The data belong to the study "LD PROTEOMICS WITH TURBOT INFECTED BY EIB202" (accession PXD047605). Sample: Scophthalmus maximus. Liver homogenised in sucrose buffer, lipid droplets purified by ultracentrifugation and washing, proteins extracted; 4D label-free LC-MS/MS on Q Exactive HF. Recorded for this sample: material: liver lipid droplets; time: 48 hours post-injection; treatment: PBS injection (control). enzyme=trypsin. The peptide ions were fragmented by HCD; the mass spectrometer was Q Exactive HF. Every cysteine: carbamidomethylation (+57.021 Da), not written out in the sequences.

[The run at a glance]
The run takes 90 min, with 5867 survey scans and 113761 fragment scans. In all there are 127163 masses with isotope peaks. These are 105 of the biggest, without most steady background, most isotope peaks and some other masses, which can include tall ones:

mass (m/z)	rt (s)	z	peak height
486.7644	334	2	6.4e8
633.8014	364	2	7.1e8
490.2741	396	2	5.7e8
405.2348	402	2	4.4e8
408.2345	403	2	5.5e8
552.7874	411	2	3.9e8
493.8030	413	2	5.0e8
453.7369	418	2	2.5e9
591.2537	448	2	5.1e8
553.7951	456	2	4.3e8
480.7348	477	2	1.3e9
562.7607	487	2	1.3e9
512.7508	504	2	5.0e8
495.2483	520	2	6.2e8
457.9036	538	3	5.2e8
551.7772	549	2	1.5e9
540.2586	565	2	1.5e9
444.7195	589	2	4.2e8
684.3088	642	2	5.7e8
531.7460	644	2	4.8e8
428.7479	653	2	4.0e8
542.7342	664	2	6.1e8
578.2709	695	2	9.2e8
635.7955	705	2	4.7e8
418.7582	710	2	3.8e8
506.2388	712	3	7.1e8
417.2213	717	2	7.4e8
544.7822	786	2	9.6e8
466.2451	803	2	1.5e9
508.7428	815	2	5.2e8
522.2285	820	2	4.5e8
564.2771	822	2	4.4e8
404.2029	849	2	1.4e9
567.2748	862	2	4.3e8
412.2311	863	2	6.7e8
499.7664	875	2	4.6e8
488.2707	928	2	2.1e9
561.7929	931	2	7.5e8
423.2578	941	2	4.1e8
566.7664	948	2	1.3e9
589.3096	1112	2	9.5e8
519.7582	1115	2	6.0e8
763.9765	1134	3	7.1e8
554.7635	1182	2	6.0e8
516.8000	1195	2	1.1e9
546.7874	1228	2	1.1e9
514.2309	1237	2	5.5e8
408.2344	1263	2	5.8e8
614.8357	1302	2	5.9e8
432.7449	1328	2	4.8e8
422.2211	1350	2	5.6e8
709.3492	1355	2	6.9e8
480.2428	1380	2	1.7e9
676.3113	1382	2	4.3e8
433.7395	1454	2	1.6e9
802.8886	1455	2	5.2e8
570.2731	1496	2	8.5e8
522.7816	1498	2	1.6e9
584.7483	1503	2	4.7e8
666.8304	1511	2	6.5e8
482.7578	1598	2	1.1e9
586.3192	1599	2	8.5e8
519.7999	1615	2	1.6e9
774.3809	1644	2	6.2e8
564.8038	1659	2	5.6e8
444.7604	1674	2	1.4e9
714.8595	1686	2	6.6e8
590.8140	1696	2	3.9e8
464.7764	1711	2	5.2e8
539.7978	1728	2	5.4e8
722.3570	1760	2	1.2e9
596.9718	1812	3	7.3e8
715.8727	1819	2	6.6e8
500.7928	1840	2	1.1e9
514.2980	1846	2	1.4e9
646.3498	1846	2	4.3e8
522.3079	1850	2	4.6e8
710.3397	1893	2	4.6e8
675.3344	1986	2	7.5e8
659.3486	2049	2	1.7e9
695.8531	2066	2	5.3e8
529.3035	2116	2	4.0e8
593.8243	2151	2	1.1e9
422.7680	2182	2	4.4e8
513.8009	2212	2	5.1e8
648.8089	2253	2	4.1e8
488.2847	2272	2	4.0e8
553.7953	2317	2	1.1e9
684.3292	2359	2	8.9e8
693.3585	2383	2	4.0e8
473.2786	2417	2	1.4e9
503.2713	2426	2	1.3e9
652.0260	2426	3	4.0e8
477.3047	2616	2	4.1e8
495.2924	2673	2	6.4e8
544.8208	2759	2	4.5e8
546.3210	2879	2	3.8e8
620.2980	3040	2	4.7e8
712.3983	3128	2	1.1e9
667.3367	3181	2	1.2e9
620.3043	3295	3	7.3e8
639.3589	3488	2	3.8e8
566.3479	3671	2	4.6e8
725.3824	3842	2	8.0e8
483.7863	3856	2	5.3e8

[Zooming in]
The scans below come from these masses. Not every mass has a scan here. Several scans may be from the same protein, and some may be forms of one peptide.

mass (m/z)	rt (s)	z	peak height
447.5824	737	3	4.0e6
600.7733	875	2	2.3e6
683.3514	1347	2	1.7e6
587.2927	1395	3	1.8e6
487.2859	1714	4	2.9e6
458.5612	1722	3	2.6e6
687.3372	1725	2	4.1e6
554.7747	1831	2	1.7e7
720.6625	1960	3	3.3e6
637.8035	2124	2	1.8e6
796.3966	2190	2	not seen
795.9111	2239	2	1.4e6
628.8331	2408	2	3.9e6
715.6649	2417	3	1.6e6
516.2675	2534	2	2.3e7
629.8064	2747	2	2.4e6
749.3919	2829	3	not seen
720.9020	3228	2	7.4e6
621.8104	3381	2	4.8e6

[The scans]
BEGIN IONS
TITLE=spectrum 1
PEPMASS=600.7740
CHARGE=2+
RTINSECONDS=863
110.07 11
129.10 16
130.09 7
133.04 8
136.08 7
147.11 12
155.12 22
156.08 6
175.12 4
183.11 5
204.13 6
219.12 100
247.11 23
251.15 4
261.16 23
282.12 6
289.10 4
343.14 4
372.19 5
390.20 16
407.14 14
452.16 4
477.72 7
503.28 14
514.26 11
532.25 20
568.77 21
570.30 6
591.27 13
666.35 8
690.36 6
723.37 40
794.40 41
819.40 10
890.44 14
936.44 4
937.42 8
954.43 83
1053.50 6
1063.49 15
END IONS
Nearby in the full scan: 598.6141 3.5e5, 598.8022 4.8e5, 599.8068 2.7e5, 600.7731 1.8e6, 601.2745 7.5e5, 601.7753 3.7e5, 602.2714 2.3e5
Best match: M(+15.99)VCAGYLEGGK
ID confidence: very strong
Could also be: nothing close
Protein: trypsin (LOC118313152, A0A2U9AXA6)
Ions assigned:
129.10: y1-H2O
130.09: y1-NH3
133.04: C(cam) immonium
136.08: Y immonium
147.11: y1
183.11: b2-CH4SO
204.13: y2
219.12: a2
247.11: b2
261.16: y3
289.10: internal-CAG
343.14: b3-CH4SO
372.19: y4-H2O
390.20: y4
407.14: b3
452.16: internal-CAGY
477.72: y9 2+
503.28: y5
568.77: parent-CH4SO 2+
666.35: y6
723.37: y7
794.40: y8
937.42: y9-NH3
954.43: y9
1053.50: y10

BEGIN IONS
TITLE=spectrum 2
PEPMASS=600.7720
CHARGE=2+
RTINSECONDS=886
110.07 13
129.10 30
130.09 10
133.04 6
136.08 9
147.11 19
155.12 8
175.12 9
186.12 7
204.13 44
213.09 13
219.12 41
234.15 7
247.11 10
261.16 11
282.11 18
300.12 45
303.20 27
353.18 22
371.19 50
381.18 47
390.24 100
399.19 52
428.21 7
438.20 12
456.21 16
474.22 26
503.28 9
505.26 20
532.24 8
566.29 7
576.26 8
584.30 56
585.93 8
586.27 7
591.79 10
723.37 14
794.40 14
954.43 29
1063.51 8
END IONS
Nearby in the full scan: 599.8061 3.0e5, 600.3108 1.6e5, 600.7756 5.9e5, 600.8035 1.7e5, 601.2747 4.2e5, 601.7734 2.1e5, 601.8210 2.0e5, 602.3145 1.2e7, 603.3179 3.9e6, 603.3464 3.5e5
The same precursor as scan 1 and at about the same time. The peaks in common include that scan's b2, y1, y2, y3, y5, y7, y8 and y9.
Best match: M(+15.99)VCAGYLEGGK
ID confidence: very strong
Could also be: nothing close
Protein: trypsin (LOC118313152, A0A2U9AXA6)
Ions assigned:
129.10: y1-H2O
130.09: y1-NH3
133.04: C(cam) immonium
136.08: Y immonium
147.11: y1
186.12: y2-H2O
204.13: y2
219.12: a2
247.11: b2
261.16: y3
353.18: y7-H2O 2+
503.28: y5
723.37: y7
794.40: y8
954.43: y9

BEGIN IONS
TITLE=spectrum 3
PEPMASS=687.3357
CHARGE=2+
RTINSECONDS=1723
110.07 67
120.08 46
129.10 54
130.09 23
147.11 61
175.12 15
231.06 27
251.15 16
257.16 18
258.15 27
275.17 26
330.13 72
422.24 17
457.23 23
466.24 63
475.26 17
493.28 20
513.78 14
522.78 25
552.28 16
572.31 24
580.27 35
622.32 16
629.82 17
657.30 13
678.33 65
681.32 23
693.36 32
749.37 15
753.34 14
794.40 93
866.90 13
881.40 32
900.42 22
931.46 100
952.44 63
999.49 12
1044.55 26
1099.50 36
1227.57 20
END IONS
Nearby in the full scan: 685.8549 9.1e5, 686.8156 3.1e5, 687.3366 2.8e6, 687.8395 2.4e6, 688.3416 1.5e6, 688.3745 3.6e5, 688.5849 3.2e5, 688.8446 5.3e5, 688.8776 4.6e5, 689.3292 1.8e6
Best match: DDVLHTAEAFQK
ID confidence: very strong
Could also be: nothing close
Protein: Coiled-coil domain-containing protein 134 (LOC118288317, A0A8D2ZUG2)
Ions assigned:
110.07: H immonium
120.08: F immonium
129.10: y1-H2O
130.09: y1-NH3
147.11: y1
231.06: b2
251.15: internal-LH
257.16: y2-H2O
258.15: y2-NH3
275.17: y2
330.13: b3
422.24: y3
457.23: y8-H2O 2+
466.24: y8 2+
475.26: y4-H2O
493.28: y4
513.78: y9-H2O 2+
522.78: y9 2+
552.28: a5
572.31: y10 2+
580.27: b5
622.32: y5
629.82: y11 2+
678.33: parent-H2O 2+
681.32: b6
693.36: y6
794.40: y7
881.40: b8
931.46: y8
952.44: b9
1044.55: y9
1099.50: b10
1227.57: b11

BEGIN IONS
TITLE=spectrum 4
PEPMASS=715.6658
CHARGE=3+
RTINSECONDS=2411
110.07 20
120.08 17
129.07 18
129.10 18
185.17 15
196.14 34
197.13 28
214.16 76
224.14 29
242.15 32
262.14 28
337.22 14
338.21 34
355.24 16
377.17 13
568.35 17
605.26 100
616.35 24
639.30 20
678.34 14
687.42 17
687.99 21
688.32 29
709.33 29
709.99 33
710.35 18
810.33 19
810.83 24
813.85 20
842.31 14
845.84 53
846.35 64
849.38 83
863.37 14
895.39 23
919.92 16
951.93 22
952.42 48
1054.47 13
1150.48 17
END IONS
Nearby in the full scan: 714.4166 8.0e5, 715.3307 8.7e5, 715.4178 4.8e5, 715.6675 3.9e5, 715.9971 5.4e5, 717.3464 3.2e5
Best match: QILVAANM(+15.99)HADDPFPMDDK at M+1
ID confidence: very strong
Could also be: nothing close
Protein: Coiled-coil domain-containing protein 134 (LOC118288317, A0A8D2ZUG2)
Ions assigned:
110.07: H immonium
120.08: F immonium
129.10: y1-H2O
214.16: a2
224.14: b2-H2O
242.15: b2
262.14: y2
337.22: b3-H2O
338.21: b3-NH3
355.24: b3
377.17: y3
605.26: y5
639.30: b12-H2O 2+
688.32: b13-NH3 2+
709.33: parent-H2O 3+
810.33: y14 2+
810.83: y14 2+ isotope
813.85: y15-CH4SO 2+
845.84: y15 2+
846.35: y15 2+ isotope
849.38: y7
895.39: y16 2+
919.92: y17-CH4SO 2+
951.93: y17 2+
952.42: y17 2+ isotope
1150.48: y10

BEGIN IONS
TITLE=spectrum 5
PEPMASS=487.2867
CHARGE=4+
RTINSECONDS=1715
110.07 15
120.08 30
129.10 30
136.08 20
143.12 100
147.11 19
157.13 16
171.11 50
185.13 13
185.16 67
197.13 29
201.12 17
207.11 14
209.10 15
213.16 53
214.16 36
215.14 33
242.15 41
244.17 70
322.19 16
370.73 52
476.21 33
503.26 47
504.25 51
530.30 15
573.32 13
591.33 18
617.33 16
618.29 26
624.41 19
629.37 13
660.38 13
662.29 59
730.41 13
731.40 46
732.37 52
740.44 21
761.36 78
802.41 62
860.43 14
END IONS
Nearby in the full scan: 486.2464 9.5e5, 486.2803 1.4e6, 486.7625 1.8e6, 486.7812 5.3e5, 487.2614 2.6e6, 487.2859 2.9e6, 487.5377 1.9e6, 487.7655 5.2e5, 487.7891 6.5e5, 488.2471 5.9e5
Best match: LAHPATVNQYVKPVALPK
ID confidence: strong
Could also be: nothing close
Protein: trypsin (LOC118313152, A0A2U9AXA6)
Ions assigned:
110.07: H immonium
129.10: y1-H2O
136.08: Y immonium
147.11: y1
157.13: a2
185.13: b2
244.17: y2
322.19: b3
573.32: b6-H2O
591.33: b6
624.41: y6

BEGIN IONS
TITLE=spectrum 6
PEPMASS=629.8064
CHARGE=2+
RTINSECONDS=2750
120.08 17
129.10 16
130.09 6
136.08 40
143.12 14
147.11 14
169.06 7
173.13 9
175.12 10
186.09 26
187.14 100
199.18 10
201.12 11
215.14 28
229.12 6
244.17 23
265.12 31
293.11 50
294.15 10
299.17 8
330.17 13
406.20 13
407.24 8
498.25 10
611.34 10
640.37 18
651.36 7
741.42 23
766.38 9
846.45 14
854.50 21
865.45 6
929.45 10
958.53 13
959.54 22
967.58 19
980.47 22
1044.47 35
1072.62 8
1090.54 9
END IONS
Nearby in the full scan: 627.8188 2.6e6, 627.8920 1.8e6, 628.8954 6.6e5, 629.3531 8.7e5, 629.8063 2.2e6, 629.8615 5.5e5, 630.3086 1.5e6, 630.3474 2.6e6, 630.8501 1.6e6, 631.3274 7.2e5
Best match: TLDYDIMLM(+15.99)K
ID confidence: very strong
Could also be: nothing close
Protein: trypsin (LOC118313152, A0A2U9AXA6)
Ions assigned:
129.10: y1-H2O
130.09: y1-NH3
136.08: Y immonium
147.11: y1
187.14: a2
215.14: b2
294.15: y2
330.17: b3
407.24: y3
651.36: y5
766.38: y6
865.45: y7-CH4SO
929.45: y7
980.47: y8-CH4SO
1044.47: y8

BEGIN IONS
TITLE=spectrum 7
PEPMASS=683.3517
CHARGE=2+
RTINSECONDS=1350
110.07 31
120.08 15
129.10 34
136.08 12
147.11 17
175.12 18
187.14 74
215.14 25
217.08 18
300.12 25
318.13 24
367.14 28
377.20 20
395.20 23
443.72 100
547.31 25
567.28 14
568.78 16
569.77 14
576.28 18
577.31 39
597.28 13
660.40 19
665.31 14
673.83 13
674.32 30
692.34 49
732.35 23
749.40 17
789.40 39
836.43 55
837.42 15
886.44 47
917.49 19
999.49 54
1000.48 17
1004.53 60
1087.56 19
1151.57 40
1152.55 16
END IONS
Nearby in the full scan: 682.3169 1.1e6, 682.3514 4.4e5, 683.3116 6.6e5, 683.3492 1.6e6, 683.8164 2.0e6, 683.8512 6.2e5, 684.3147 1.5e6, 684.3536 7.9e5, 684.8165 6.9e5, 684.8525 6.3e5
Best match: TLM(+15.99)SQELGITEK
ID confidence: very strong
Could also be: nothing close
Protein: Coiled-coil domain-containing protein 134 (LOC118288317, A0A8D2ZUG2)
Ions assigned:
129.10: y1-H2O
147.11: y1
187.14: a2
215.14: b2
377.20: y3
547.31: y5
567.28: y10-H2O 2+
576.28: y10 2+
660.40: y6
917.49: y8
1004.53: y9
1087.56: y10-CH4SO
1151.57: y10

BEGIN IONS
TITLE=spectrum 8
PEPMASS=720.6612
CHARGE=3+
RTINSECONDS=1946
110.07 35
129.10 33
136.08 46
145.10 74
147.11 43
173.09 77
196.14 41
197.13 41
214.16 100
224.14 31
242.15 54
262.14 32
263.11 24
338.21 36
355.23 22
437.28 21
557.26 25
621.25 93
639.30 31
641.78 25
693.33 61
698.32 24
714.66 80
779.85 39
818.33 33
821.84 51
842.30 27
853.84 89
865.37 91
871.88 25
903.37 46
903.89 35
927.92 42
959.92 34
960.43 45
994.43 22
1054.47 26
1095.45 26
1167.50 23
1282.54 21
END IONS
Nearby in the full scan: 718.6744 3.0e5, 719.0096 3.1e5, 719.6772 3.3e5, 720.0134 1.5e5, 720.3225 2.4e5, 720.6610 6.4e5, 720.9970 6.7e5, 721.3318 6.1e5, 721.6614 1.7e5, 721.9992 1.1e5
Best match: QILVAANM(+15.99)HADDPFPM(+15.99)DDK
ID confidence: very strong
Could also be: nothing close
Protein: Coiled-coil domain-containing protein 134 (LOC118288317, A0A8D2ZUG2)
Ions assigned:
110.07: H immonium
129.10: y1-H2O
147.11: y1
214.16: a2
224.14: b2-H2O
242.15: b2
262.14: y2
338.21: b3-NH3
355.23: b3
437.28: b4-NH3
557.26: y5-CH4SO
621.25: y5
639.30: b12-H2O 2+
714.66: parent-H2O 3+
818.33: y14 2+
821.84: y15-CH4SO 2+
853.84: y15 2+
865.37: y7
903.37: y16 2+
927.92: y17-CH4SO 2+
959.92: y17 2+
1095.45: y9

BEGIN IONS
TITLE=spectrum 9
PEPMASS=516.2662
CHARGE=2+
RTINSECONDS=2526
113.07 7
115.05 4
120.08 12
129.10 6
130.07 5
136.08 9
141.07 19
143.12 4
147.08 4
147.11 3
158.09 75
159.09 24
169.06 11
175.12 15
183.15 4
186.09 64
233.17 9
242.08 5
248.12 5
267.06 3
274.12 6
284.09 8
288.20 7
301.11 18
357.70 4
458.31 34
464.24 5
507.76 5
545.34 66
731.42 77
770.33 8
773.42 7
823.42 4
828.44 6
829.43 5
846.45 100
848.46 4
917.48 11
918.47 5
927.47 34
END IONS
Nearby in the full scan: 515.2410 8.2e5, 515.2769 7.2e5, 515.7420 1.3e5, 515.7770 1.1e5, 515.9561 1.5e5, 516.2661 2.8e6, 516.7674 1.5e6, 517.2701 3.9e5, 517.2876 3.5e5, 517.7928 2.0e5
Best match: NADWSGLLR
ID confidence: very strong
Could also be: nothing close
Protein: Coiled-coil domain-containing protein 134 (LOC118288317, A0A8D2ZUG2)
Ions assigned:
158.09: a2
159.09: W immonium
169.06: b2-NH3
175.12: y1
186.09: b2
274.12: internal-WS
284.09: b3-NH3
288.20: y2
301.11: b3
357.70: y6-NH3 2+
458.31: y4
545.34: y5
731.42: y6
828.44: y7-H2O
846.45: y7
917.48: y8

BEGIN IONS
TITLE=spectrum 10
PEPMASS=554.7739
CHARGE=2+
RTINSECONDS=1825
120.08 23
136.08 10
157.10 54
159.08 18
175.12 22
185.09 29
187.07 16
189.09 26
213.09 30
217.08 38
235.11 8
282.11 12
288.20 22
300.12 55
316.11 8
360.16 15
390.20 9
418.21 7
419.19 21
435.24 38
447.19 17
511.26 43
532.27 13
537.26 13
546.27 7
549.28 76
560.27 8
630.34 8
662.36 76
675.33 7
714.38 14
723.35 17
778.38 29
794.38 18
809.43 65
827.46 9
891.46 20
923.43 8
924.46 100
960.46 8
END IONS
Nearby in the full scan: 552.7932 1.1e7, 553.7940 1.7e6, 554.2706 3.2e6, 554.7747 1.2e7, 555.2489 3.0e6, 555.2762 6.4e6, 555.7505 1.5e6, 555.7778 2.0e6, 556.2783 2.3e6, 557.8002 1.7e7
Best match: SPDFINPYR
ID confidence: very strong
Could also be: nothing close
Protein: Coiled-coil domain-containing protein 134 (LOC118288317, A0A8D2ZUG2)
Ions assigned:
120.08: F immonium
136.08: Y immonium
157.10: a2
175.12: y1
185.09: b2
213.09: internal-PD
282.11: b3-H2O
300.12: b3
360.16: internal-PDF
418.21: y3-NH3
419.19: a4
435.24: y3
447.19: b4
511.26: y8 2+
549.28: y4
560.27: b5
662.36: y5
809.43: y6
924.46: y7

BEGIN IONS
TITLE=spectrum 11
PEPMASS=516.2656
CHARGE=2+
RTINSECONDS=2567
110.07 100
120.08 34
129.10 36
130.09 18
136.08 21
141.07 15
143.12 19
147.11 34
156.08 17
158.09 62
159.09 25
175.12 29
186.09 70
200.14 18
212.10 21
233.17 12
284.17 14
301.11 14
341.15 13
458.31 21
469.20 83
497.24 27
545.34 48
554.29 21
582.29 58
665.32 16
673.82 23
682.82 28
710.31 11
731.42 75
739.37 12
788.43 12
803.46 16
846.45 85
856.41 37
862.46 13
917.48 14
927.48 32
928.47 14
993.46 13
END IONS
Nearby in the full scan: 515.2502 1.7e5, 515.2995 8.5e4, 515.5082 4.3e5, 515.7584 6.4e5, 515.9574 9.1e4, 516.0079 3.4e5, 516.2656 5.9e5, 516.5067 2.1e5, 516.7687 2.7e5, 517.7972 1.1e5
Same precursor as scan 9. The peaks in common include scan 9's b2, b3, y1, y4, y5, y6, y7 and y8.
Best match: NADWSGLLR
ID confidence: very strong
Could also be: nothing close
Protein: Coiled-coil domain-containing protein 134 (LOC118288317, A0A8D2ZUG2)
Ions assigned:
158.09: a2
159.09: W immonium
175.12: y1
186.09: b2
301.11: b3
458.31: y4
545.34: y5
731.42: y6
846.45: y7
917.48: y8

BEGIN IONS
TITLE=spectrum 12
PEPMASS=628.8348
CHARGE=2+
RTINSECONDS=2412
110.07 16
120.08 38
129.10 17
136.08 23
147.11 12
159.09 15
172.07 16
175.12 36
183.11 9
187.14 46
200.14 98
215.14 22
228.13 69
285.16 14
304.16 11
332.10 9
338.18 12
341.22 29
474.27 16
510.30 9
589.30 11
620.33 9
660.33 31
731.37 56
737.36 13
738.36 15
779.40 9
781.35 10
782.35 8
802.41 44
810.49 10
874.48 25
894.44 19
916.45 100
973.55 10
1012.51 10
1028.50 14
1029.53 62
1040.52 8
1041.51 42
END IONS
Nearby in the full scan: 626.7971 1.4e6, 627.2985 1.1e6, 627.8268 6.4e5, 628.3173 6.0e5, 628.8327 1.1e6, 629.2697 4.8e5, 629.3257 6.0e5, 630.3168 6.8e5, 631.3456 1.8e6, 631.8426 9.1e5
Best match: NLLNAAADAVER
ID confidence: very strong
Could also be: nothing close
Protein: ATP-binding cassette, sub-family D (ALD), member 1 (ABCD1, A0A8D3AMB6)
Ions assigned:
175.12: y1
200.14: a2
228.13: b2
304.16: y2
341.22: b3
474.27: y4
589.30: y5
620.33: parent-NH3 2+
660.33: y6
731.37: y7
802.41: y8
916.45: y9
1012.51: y10-NH3
1029.53: y10

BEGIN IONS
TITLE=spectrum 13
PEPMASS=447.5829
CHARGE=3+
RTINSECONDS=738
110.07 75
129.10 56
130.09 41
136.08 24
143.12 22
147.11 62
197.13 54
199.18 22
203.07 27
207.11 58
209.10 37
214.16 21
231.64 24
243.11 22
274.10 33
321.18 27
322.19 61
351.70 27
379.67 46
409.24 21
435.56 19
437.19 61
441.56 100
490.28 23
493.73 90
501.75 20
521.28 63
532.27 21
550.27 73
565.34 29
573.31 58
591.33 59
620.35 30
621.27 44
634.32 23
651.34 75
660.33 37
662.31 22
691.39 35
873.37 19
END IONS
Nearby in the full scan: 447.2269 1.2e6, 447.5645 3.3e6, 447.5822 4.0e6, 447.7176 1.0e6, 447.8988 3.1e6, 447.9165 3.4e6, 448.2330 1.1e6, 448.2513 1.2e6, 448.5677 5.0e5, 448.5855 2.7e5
Against scan 5, the neutral mass is about 605.39 Da lighter. The peaks in common include that scan's b3, b6 and y1.
Best match: LAHPATVNQYVK
ID confidence: very strong
Could also be: nothing close
Protein: trypsin (LOC118313152, A0A2U9AXA6)
Ions assigned:
110.07: H immonium
129.10: y1-H2O
130.09: y1-NH3
136.08: Y immonium
147.11: y1
322.19: b3
409.24: y3
490.28: b5
573.31: b6-H2O
591.33: b6
634.32: y5-NH3
651.34: y5

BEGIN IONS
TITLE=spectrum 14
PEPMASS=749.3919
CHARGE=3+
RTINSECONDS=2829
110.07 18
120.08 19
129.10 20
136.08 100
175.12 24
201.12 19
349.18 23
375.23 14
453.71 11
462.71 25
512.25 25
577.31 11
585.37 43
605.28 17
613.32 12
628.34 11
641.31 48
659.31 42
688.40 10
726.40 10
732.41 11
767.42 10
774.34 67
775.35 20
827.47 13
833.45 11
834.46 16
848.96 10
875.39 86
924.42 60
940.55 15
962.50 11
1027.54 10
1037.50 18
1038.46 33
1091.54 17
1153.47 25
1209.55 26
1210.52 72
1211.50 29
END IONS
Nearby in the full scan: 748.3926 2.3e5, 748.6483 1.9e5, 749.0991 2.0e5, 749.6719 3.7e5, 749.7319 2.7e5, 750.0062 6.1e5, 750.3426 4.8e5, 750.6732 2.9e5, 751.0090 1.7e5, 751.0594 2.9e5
Best match: KANEGLLTLSQEETM(+15.99)PISIR
ID confidence: very strong
Could also be: nothing close
Protein: Gamma-secretase subunit APH-1 (aph1b, A0A2U9BB26)
Ions assigned:
175.12: y1
375.23: y3
585.37: y5
613.32: b6
726.40: b7
732.41: y6
827.47: b8
833.45: y7
940.55: b9
962.50: y8
1027.54: b19-H2O 2+
1091.54: y9

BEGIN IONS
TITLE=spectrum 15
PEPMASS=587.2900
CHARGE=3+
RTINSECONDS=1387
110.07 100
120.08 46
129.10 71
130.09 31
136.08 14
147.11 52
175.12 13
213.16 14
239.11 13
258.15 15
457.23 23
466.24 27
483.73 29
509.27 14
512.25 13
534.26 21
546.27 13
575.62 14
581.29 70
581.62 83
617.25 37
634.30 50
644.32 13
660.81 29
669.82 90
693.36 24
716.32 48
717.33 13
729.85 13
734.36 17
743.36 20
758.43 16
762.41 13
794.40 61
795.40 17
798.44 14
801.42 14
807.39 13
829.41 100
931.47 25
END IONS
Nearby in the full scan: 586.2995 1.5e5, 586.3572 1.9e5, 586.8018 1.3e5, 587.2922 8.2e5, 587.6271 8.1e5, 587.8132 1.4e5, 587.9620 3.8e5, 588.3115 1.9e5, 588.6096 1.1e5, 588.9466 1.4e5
Against scan 3, the neutral mass is about 386.19 Da heavier. Shared peaks include scan 3's y1, y6, y7, y8 and y8 2+. Moved by the same mass: scan 3's b2 to 617.25 (b5 here), b3 to 716.32 (b6 here).
Best match: TERDDVLHTAEAFQK
ID confidence: very strong
Could also be: nothing close
Protein: Coiled-coil domain-containing protein 134 (LOC118288317, A0A8D2ZUG2)
Ions assigned:
110.07: H immonium
120.08: F immonium
129.10: y1-H2O
130.09: y1-NH3
147.11: y1
213.16: internal-VL
239.11: internal-HT
258.15: y2-NH3
457.23: y8-H2O 2+
466.24: y8 2+
483.73: b8 2+
534.26: b9 2+
581.29: parent-H2O 3+
581.62: parent-NH3 3+
617.25: b5
634.30: b11 2+
660.81: b12-H2O 2+
669.82: b12 2+
693.36: y6
716.32: b6
734.36: b13-H2O 2+
743.36: b13 2+
794.40: y7
807.39: b14 2+
829.41: b7
931.47: y8

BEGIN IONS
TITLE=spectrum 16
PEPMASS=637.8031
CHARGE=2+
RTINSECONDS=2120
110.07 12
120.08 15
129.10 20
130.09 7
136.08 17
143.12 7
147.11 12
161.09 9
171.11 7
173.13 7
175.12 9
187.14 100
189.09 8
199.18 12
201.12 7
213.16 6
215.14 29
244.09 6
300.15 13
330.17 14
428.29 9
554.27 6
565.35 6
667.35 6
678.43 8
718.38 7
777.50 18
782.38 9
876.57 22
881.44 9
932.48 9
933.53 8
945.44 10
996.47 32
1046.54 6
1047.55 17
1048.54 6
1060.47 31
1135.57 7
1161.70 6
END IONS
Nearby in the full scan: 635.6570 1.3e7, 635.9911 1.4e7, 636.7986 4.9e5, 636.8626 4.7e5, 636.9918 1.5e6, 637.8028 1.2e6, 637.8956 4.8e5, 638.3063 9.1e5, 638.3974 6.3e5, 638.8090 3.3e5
Compared with scan 6, this peptide measures about 15.99 Da heavier. Shared peaks include that scan's b2, b3 and y1. Moved by the same mass: that scan's y5 to 667.35, y6 to 782.38, y7 to 945.44, y8 to 1060.47.
Best match: TLDYDIM(+15.99)LM(+15.99)K
ID confidence: very strong
Could also be: nothing close
Protein: trypsin (LOC118313152, A0A2U9AXA6)
Ions assigned:
129.10: y1-H2O
130.09: y1-NH3
136.08: Y immonium
147.11: y1
187.14: a2
215.14: b2
330.17: b3
554.27: y4
667.35: y5
718.38: y6-CH4SO
782.38: y6
881.44: y7-CH4SO
945.44: y7
996.47: y8-CH4SO
1060.47: y8

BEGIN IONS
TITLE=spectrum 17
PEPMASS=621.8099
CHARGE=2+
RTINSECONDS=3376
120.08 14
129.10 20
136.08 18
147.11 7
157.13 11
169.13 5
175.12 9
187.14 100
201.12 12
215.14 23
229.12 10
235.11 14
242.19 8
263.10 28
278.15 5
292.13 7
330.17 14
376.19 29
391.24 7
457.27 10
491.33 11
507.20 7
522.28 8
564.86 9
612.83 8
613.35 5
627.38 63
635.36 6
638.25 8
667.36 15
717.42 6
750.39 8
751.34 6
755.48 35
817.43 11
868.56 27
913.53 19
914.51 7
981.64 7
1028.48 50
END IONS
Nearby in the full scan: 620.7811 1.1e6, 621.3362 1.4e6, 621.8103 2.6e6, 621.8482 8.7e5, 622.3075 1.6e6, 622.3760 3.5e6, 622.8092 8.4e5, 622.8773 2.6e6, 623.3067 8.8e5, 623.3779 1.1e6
Relative to scan 6, this peptide measures about 15.99 Da lighter. Recurring here: scan 6's b2, b3 and y1. Moved by the same mass: that scan's y2 to 278.15, y3 to 391.24, y5 to 635.36, y6 to 750.39, y8 to 1028.48.
Best match: TLDYDIMLMK
ID confidence: very strong
Could also be: nothing close
Protein: trypsin (LOC118313152, A0A2U9AXA6)
Ions assigned:
129.10: y1-H2O
136.08: Y immonium
147.11: y1
187.14: a2
215.14: b2
278.15: y2
330.17: b3
391.24: y3
522.28: y4
635.36: y5
750.39: y6
1028.48: y8
Probable co-eluting peptide: DFLLKPELLR (2+), giving y1 175.12, b2 263.10, b3 376.19, y5 627.38, y6 755.48, y7 868.56, y8 981.64

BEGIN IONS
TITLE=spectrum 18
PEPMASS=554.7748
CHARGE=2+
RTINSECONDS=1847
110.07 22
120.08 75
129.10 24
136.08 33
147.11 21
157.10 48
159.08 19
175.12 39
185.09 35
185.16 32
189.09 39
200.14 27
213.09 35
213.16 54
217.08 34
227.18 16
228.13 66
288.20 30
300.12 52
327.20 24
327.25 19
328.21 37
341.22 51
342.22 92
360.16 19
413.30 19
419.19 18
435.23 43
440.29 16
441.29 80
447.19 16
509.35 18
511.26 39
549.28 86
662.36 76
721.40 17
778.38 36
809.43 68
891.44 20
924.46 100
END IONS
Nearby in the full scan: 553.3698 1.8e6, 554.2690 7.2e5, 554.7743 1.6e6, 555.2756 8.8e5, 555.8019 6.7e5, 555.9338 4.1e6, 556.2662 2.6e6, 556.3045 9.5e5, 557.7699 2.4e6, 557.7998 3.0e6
Same precursor as scan 10 and at about the same time. Shared peaks include that scan's b4, y1, y3, y4, y5, y6, y7 and y8 2+.
Best match: SPDFINPYR
ID confidence: very strong
Could also be: nothing close
Protein: Coiled-coil domain-containing protein 134 (LOC118288317, A0A8D2ZUG2)
Ions assigned:
120.08: F immonium
136.08: Y immonium
157.10: a2
175.12: y1
185.09: b2
200.14: internal-IN-CO
213.09: internal-PD
228.13: internal-IN
300.12: b3
360.16: internal-PDF
419.19: a4
435.23: y3
447.19: b4
511.26: y8 2+
549.28: y4
662.36: y5
809.43: y6
924.46: y7

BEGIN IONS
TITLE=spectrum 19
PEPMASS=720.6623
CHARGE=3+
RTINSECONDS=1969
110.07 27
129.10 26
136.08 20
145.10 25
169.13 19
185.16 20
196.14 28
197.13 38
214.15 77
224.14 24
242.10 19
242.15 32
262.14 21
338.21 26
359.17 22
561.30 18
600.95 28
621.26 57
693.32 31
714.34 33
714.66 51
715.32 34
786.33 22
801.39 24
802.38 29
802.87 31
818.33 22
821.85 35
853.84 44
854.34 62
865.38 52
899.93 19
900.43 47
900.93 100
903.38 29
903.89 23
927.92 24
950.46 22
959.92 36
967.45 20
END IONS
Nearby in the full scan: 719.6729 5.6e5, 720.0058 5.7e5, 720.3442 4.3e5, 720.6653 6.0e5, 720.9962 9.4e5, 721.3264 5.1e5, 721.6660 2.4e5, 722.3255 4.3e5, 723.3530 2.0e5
The same precursor as scan 8 and at about the same time. Recurring here: scan 8's b2, y2, y5, y7, y14 2+, y15 2+, y16 2+ and y17 2+.
Best match: QILVAANM(+15.99)HADDPFPM(+15.99)DDK
ID confidence: strong
Could also be: nothing close
Protein: Coiled-coil domain-containing protein 134 (LOC118288317, A0A8D2ZUG2)
Ions assigned:
110.07: H immonium
129.10: y1-H2O
214.15: a2
224.14: b2-H2O
242.15: b2
262.14: y2
338.21: b3-NH3
621.26: y5
714.66: parent-H2O 3+
786.33: y14-CH4SO 2+
818.33: y14 2+
821.85: y15-CH4SO 2+
853.84: y15 2+
854.34: y15 2+ isotope
865.38: y7
903.38: y16 2+
927.92: y17-CH4SO 2+
959.92: y17 2+

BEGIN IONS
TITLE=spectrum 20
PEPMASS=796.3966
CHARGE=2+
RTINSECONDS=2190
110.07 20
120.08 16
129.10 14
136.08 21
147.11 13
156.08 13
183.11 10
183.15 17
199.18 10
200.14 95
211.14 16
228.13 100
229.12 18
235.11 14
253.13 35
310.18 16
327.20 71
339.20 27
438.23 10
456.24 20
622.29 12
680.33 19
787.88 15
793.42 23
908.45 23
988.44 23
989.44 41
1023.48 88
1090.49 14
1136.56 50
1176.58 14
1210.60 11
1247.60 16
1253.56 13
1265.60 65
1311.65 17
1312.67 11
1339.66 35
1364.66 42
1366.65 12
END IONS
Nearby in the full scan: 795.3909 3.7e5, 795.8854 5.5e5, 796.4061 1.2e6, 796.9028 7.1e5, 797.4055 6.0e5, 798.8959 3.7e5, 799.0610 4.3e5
Best match: NLVELN(+0.98)DINQQYK
ID confidence: strong
Could also be: nothing close
Protein: Coiled-coil domain-containing protein 134 (LOC118288317, A0A8D2ZUG2)
Ions assigned:
129.10: y1-H2O
136.08: Y immonium
147.11: y1
200.14: a2
228.13: b2
310.18: y2
327.20: b3
438.23: y3
456.24: b4
680.33: y5
793.42: y6
908.45: y7
1023.48: y8
1136.56: y9
1247.60: y10-H2O
1265.60: y10
1364.66: y11

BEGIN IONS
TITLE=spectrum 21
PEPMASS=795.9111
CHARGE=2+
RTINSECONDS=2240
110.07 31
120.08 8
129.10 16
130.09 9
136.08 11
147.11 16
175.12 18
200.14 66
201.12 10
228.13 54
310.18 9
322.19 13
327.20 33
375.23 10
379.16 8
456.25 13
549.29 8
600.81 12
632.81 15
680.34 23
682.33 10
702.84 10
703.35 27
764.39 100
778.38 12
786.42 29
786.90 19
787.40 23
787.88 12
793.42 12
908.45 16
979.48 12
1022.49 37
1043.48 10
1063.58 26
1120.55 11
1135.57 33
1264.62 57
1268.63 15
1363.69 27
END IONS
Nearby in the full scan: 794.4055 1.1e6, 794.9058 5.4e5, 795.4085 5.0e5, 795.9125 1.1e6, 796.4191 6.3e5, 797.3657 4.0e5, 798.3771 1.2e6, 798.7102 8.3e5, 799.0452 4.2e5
Against scan 20, this peptide measures about 0.97 Da lighter. Shared peaks include scan 20's b2, b3, b4, y1, y2, y5, y6 and y7. Shifted by that mass: scan 20's y8 to 1022.49, y9 to 1135.57, y10 to 1264.62, y11 to 1363.69.
Best match: NLVELNDINQQYK
ID confidence: very strong
Could also be: nothing close
Protein: Coiled-coil domain-containing protein 134 (LOC118288317, A0A8D2ZUG2)
Ions assigned:
129.10: y1-H2O
130.09: y1-NH3
136.08: Y immonium
147.11: y1
200.14: a2
228.13: b2
310.18: y2
327.20: b3
456.25: b4
632.81: y10 2+
680.34: y5
786.90: parent-H2O 2+
787.40: parent-NH3 2+
793.42: y6
908.45: y7
1022.49: y8
1135.57: y9
1264.62: y10
1363.69: y11

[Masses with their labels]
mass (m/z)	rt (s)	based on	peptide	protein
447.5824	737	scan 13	LAHPATVNQYVK	trypsin (A0A2U9AXA6)
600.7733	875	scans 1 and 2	M(+15.99)VCAGYLEGGK	trypsin (A0A2U9AXA6)
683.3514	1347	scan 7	TLM(+15.99)SQELGITEK	Coiled-coil domain-containing protein 134 (A0A8D2ZUG2)
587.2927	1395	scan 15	TERDDVLHTAEAFQK	Coiled-coil domain-containing protein 134 (A0A8D2ZUG2)
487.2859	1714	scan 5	LAHPATVNQYVKPVALPK	trypsin (A0A2U9AXA6)
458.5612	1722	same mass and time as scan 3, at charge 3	DDVLHTAEAFQK	Coiled-coil domain-containing protein 134 (A0A8D2ZUG2)
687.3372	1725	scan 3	DDVLHTAEAFQK	Coiled-coil domain-containing protein 134 (A0A8D2ZUG2)
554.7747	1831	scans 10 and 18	SPDFINPYR	Coiled-coil domain-containing protein 134 (A0A8D2ZUG2)
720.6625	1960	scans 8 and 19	QILVAANM(+15.99)HADDPFPM(+15.99)DDK	Coiled-coil domain-containing protein 134 (A0A8D2ZUG2)
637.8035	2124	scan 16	TLDYDIM(+15.99)LM(+15.99)K	trypsin (A0A2U9AXA6)
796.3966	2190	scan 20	NLVELN(+0.98)DINQQYK	Coiled-coil domain-containing protein 134 (A0A8D2ZUG2)
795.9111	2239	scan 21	NLVELNDINQQYK	Coiled-coil domain-containing protein 134 (A0A8D2ZUG2)
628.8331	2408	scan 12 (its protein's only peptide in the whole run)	NLLNAAADAVER	ABCD1 (rests on one peptide)
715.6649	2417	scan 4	QILVAANM(+15.99)HADDPFPMDDK at M+1	Coiled-coil domain-containing protein 134 (A0A8D2ZUG2)
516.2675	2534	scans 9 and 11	NADWSGLLR	Coiled-coil domain-containing protein 134 (A0A8D2ZUG2)
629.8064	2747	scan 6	TLDYDIMLM(+15.99)K	trypsin (A0A2U9AXA6)
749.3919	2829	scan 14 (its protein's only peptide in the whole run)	KANEGLLTLSQEETM(+15.99)PISIR	aph1b (rests on one peptide)
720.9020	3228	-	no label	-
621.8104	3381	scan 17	TLDYDIMLMK	trypsin (A0A2U9AXA6)

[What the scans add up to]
- Scans 1, 2, 5, 6, 13, 16 and 17: 4 peptides of trypsin (LOC118313152, A0A2U9AXA6). These scans cover residues 103-130 and 183-193 of its 247 residues.
- Scans 3, 4, 7, 8, 9, 10, 11, 15, 18, 19, 20 and 21: 7 peptides of Coiled-coil domain-containing protein 134 (LOC118288317, A0A8D2ZUG2). These scans cover residues 90-102, 120-138, 171-179 and 201-236 of its 267 residues.